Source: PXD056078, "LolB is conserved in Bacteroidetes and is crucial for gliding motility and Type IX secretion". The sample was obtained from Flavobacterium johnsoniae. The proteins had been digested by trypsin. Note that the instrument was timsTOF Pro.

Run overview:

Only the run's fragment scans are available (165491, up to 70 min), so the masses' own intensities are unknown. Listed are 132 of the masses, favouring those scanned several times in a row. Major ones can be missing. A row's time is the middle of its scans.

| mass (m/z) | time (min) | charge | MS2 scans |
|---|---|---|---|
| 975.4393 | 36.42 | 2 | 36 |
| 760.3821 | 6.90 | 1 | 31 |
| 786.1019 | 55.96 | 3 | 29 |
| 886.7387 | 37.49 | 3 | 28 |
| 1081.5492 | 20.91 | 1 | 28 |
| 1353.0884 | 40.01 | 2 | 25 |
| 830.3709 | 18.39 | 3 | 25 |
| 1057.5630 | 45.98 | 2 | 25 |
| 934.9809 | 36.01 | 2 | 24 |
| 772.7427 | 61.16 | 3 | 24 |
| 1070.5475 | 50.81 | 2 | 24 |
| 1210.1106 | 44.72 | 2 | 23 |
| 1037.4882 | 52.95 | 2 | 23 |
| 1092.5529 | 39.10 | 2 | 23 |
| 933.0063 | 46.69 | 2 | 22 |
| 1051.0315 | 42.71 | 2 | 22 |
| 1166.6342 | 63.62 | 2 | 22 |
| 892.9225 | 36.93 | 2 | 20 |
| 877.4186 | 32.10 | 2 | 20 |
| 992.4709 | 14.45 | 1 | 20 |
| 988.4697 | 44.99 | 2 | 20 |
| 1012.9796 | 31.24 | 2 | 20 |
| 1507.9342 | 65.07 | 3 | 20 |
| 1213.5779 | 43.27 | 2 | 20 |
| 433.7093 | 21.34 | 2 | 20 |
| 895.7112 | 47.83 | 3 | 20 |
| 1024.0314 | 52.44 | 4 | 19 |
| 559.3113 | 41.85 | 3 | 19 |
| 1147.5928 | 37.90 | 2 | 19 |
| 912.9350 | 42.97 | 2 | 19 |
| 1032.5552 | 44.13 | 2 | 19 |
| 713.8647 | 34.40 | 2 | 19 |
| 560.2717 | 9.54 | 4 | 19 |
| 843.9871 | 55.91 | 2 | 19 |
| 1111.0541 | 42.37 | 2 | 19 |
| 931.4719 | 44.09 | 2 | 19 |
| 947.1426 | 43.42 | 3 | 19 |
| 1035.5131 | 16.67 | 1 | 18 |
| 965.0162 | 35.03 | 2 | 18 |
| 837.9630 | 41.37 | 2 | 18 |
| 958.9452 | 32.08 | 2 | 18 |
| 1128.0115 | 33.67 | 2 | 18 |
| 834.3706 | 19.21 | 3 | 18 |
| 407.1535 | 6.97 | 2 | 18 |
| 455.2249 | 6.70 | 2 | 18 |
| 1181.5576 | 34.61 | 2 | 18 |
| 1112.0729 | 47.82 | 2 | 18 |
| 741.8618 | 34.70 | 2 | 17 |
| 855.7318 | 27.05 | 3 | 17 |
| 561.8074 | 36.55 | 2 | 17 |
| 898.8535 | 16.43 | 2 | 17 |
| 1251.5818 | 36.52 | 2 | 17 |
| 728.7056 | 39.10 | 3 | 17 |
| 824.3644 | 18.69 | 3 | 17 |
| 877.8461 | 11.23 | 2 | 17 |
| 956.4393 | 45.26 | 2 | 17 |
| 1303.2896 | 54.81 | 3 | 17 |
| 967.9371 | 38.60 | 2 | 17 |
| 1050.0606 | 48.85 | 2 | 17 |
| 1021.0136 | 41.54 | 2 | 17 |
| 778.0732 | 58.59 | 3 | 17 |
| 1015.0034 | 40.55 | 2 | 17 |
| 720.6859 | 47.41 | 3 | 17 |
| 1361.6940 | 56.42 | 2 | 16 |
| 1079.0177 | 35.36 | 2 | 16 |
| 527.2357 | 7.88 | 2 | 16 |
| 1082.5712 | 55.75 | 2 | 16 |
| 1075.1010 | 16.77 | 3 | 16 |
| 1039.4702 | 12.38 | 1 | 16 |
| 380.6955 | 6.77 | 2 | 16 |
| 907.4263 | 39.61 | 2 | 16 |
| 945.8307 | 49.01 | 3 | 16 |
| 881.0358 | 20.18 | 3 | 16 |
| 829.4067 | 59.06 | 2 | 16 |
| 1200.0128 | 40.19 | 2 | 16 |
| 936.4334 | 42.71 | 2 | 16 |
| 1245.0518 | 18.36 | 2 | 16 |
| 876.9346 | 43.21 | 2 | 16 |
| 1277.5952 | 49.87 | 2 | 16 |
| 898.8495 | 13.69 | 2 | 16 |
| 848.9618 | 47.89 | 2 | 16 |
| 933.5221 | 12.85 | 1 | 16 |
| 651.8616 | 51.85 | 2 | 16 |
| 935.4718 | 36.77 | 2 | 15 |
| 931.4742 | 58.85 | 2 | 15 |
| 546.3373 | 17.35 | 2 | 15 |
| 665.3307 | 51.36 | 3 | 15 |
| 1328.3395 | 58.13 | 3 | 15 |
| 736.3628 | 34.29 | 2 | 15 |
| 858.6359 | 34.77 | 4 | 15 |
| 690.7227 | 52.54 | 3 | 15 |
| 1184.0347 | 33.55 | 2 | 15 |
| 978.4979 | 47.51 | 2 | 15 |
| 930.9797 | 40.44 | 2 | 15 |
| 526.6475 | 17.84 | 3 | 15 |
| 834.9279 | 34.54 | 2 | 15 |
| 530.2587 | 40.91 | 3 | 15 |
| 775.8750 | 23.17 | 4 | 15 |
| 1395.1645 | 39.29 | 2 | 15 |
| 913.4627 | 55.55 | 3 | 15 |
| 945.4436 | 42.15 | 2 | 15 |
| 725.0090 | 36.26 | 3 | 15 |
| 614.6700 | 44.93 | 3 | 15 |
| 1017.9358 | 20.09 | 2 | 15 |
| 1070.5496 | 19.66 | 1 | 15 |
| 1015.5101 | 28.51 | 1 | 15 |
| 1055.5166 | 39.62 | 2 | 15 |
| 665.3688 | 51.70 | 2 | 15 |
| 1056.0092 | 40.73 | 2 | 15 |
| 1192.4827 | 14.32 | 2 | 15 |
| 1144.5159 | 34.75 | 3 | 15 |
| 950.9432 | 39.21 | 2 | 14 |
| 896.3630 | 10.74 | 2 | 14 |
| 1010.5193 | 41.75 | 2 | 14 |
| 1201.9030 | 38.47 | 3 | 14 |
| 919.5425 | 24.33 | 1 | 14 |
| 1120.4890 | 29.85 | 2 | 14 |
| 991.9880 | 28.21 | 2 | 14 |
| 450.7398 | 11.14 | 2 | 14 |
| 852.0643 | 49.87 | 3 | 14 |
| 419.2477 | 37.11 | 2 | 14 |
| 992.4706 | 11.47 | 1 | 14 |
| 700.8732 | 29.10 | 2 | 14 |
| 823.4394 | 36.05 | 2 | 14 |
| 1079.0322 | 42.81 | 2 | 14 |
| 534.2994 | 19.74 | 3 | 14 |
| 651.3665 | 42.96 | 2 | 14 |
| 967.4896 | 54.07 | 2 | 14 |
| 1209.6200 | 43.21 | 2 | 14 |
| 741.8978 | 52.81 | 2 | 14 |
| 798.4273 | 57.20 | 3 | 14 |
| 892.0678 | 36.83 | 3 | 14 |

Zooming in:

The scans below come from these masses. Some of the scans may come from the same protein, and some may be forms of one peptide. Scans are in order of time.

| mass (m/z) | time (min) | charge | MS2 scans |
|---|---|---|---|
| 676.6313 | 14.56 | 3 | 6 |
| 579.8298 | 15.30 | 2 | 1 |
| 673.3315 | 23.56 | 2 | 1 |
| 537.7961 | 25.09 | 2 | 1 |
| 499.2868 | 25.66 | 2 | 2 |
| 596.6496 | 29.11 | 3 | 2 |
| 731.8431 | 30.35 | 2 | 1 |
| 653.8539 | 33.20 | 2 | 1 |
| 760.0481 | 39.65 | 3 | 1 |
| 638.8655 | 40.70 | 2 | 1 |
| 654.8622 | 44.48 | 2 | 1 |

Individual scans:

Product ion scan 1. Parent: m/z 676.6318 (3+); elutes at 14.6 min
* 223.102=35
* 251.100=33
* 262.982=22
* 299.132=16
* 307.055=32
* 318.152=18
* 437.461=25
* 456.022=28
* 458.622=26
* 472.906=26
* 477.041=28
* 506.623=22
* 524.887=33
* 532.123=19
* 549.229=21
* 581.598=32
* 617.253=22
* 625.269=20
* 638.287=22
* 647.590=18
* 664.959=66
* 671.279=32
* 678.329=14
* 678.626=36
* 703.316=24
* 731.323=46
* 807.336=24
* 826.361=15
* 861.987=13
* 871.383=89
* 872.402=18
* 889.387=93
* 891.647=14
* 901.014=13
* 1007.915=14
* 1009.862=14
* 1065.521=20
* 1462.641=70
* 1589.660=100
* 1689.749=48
Annotated peaks: -
Best hit: no confident match

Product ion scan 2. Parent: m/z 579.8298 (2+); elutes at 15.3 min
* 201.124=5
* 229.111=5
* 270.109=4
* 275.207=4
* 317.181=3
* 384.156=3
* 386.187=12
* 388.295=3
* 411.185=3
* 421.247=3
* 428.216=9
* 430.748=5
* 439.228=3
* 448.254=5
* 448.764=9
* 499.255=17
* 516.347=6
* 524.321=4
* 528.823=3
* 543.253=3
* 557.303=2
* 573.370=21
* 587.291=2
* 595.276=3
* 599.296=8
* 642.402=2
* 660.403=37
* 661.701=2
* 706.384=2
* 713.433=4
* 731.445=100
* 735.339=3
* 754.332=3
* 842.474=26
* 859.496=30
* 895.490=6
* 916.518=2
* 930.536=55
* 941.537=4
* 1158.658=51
Annotated peaks:
- 275.207: y2 +KK
- 388.295: y3 +I
- 516.347: y5 +GA
- 573.370: y6 +G
- 660.403: y7 +S
- 731.445: y8 +A
- 859.496: y9 +Q
- 930.536: y10 +A
- 428.216: b4
- 499.255: b5 +A
- 642.402: y7-H2O
- 713.433: y8-H2O
- 842.474: y9-NH3
- 421.247: y9-H2O++
- 411.185: b4-NH3
- 754.332: b9-NH3
- 201.124: a2
Best hit: DLAQASGGAIKK (0.99)

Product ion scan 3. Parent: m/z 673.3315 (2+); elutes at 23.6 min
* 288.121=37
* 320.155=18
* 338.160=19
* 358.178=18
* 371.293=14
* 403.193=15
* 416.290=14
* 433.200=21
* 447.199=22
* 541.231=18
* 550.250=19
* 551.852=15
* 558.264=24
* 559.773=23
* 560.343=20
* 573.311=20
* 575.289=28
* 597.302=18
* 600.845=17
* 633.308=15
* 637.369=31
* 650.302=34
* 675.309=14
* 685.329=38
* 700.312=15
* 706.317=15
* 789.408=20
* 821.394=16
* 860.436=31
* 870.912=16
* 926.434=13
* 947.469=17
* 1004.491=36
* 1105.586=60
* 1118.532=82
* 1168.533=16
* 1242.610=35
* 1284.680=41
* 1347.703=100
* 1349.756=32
Annotated peaks:
- 575.289: y4
- 860.436: y6 +WV
- 947.469: y7 +S
- 1004.491: y8 +G
- 1118.532: y9 +N
- 559.773: y9++
- 558.264: y4-NH3
Best hit: NINGSWVYQHK (0.99)

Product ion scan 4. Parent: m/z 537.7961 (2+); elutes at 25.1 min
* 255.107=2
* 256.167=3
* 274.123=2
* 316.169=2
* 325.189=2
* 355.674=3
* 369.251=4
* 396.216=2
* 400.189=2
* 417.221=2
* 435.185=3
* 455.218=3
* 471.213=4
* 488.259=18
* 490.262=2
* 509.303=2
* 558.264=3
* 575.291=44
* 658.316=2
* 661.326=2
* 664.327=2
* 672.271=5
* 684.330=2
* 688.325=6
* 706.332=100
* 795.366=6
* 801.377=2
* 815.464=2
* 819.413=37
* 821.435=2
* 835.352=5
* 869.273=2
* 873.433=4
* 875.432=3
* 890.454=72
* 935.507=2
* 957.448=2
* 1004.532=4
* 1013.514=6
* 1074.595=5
Annotated peaks:
- 417.221: y3 +QNR
- 488.259: y4 +A
- 575.291: y5 +S
- 706.332: y6 +M
- 819.413: y7 +I
- 890.454: y8 +A
- 256.167: b3 +AIA
- 369.251: b4 +I
- 558.264: y5-NH3
- 688.325: y6-H2O
- 873.433: y8-NH3
- 316.169: internal AIM
Best hit: AIAIMSAQNR (0.90)

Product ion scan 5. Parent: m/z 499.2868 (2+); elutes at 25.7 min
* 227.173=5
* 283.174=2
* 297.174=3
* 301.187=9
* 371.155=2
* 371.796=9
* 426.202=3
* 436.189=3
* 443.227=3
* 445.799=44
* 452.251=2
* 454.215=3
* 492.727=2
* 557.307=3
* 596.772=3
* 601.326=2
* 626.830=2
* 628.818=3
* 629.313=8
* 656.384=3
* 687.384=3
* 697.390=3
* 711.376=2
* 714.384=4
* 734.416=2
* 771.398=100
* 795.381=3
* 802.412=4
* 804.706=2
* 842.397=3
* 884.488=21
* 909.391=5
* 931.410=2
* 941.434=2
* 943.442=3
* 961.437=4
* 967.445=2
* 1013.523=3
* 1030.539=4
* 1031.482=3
Annotated peaks:
- 301.187: y3 +PGK
- 714.384: y7
- 771.398: y8 +G
- 884.488: y9 +L
- 227.173: b2 +LL
- 697.390: b7
Best hit: LLGGDQLPGK (0.90)

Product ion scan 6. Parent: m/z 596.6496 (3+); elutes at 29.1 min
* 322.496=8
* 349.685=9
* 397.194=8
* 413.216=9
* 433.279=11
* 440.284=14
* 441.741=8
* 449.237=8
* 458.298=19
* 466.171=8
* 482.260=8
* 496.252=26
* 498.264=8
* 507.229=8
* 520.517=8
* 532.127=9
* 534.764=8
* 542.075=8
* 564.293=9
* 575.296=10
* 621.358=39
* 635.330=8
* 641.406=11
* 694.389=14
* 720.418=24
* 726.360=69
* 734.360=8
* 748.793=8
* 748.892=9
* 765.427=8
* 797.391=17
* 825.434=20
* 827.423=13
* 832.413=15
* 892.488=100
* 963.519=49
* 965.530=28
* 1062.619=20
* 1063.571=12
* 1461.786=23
Annotated peaks:
- 458.298: y4
- 621.358: y5 +Y
- 720.418: y6 +V
- 892.488: y8 +GD
- 963.519: y9 +A
- 482.260: y9++
- 496.252: b4
- 726.360: b6 +VM
- 825.434: b7 +V
- 413.216: b7++
- 534.764: b10++ +AGD
- 440.284: y4-H2O
- 575.296: b11-H2O++
Best hit: KHETVMVAGDVYPTIK (0.90)

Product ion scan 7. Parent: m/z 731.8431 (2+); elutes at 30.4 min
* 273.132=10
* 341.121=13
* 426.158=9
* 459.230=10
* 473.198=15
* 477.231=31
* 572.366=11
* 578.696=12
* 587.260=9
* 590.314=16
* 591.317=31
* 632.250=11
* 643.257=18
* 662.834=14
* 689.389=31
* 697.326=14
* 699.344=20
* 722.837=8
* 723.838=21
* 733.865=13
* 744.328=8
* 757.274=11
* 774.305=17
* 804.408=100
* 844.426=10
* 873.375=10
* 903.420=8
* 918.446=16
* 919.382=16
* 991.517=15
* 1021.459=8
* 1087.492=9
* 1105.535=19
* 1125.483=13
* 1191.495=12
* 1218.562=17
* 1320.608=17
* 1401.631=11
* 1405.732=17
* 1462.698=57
Annotated peaks:
- 477.231: y4
- 590.314: y5 +I
- 689.389: y6 +V
- 804.408: y7 +D
- 1320.608: y11
- 473.198: b5
- 774.305: b7 +WD
- 873.375: b8 +V
- 757.274: b7-NH3
- 722.837: prec-H2O++
Best hit: AASENWDVIQDSK (0.99)

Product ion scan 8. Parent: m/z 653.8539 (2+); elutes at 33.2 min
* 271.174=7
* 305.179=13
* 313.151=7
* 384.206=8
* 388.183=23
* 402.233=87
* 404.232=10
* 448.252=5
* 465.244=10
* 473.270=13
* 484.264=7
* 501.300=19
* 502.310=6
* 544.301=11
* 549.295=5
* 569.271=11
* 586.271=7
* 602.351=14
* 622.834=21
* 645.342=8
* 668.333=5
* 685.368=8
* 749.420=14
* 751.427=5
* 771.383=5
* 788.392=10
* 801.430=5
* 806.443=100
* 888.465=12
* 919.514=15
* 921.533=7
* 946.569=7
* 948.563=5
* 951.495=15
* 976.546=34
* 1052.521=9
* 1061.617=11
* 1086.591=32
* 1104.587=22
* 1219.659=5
Annotated peaks:
- 305.179: y3 +TGK
- 402.233: y4 +P
- 501.300: y5 +V
- 602.351: y6 +T
- 749.420: y7 +F
- 806.443: y8 +G
- 919.514: y9 +I
- 976.546: y10 +G
- 1104.587: y11 +Q
- 388.183: b4
- 1086.591: y11-H2O
- 544.301: y11-NH3++
- 313.151: b3-H2O
- 788.392: b8-H2O
- 645.342: prec-NH3++
Best hit: TTQGIGFTVPTGK (0.99)

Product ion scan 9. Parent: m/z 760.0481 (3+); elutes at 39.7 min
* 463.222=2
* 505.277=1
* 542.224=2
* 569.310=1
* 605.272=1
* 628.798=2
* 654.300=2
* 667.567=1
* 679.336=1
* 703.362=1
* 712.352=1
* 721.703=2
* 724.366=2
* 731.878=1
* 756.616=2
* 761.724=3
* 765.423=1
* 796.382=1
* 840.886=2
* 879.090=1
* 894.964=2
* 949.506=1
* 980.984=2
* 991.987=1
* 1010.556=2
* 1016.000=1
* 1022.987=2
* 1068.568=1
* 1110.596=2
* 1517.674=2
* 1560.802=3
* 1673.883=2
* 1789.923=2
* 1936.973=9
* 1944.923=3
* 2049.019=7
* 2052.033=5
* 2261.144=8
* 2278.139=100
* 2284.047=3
Annotated peaks:
- 1068.568: y9
- 1560.802: y13
- 1673.883: y14 +I
- 894.964: y15++ +D
- 721.703: y18+++ +LNF
- 949.506: y8-H2O
- 703.362: y12-H2O++
- 2278.139: prec
Best hit: DLNFDIHQLNTDKYIETAK (0.60); or anything else (0.40)

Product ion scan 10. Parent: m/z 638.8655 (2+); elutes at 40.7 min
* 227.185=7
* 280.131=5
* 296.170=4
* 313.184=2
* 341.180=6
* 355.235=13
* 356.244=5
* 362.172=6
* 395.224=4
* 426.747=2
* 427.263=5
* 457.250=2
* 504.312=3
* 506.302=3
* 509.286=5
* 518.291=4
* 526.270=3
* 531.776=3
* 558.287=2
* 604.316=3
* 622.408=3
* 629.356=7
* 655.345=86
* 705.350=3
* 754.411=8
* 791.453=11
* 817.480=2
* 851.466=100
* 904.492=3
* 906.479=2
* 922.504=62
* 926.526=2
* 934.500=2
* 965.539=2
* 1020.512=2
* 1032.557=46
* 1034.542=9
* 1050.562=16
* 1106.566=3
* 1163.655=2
Annotated peaks:
- 395.224: y3 +TFK
- 558.287: y4 +Y
- 655.345: y5 +P
- 754.411: y6 +V
- 851.466: y7 +P
- 922.504: y8 +A
- 1050.562: y9 +Q
- 1163.655: y10 +L
- 355.235: b3 +LLQ
- 904.492: y8-H2O
- 1032.557: y9-H2O
- 506.302: b5-NH3
- 965.539: b9-H2O
- 362.172: internal PYT
Best hit: LLQAPVPYTFK (0.99)

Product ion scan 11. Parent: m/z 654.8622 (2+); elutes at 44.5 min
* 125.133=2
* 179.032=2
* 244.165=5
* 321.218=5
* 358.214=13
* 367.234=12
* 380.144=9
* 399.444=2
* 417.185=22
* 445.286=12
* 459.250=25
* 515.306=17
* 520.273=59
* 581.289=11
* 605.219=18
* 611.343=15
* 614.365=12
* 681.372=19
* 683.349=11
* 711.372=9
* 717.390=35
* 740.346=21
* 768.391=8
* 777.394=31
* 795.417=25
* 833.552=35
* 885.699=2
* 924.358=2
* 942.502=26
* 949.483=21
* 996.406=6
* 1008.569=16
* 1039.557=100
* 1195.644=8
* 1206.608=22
Annotated peaks:
- 244.165: y2 +PK
- 581.289: y5 +SYS
- 795.417: y7 +IT
- 942.502: y8 +F
- 1039.557: y9 +P
- 520.273: y9++
- 1195.644: y11 +GV
- 367.234: b4
- 358.214: internal PFI
Best hit: IGVPFITSYSPK (0.99)

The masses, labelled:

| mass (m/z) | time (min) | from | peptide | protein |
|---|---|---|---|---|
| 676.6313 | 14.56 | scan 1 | not assigned | - |
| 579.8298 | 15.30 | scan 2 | DLAQASGGAIKK | RagB/SusD domain protein (A5FA21) |
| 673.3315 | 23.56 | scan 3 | NINGSWVYQHK | Y_Y_Y domain-containing protein (A0A1M5TVG3) |
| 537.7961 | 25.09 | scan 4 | AIAIMSAQNR | RagB/SusD domain protein (A5FA21) |
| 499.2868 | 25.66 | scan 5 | LLGGDQLPGK | RagB/SusD domain protein (A5FA21) |
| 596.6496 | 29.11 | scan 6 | KHETVMVAGDVYPTIK | RagB/SusD domain protein (A5FA21) |
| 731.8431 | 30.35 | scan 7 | AASENWDVIQDSK | Y_Y_Y domain-containing protein (A0A1M5TVG3) |
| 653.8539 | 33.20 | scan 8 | TTQGIGFTVPTGK | RagB/SusD domain protein (A5FA21) |
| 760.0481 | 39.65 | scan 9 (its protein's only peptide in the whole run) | DLNFDIHQLNTDKYIETAK (uncertain) | Peptidase family S33 (A5FHV0), if the peptide is right (rests on one peptide) |
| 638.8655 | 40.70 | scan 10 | LLQAPVPYTFK | RagB/SusD domain protein (A5FA21) |
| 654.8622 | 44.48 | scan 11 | IGVPFITSYSPK | Y_Y_Y domain-containing protein (A0A1M5TVG3) |

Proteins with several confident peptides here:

- Scans 2, 4, 5, 6, 8 and 10: 6 peptides of RagB/SusD domain protein (Fjoh_4950, A5FA21). These scans cover residues 251-260, 334-374, 476-485 and 522-532 of its 532 residues.
- Scans 3, 7 and 11: 3 peptides of Y_Y_Y domain-containing protein (SAMN05444388_11254, A0A1M5TVG3). These scans cover residues 27-38, 42-54 and 445-455 of its 976 residues.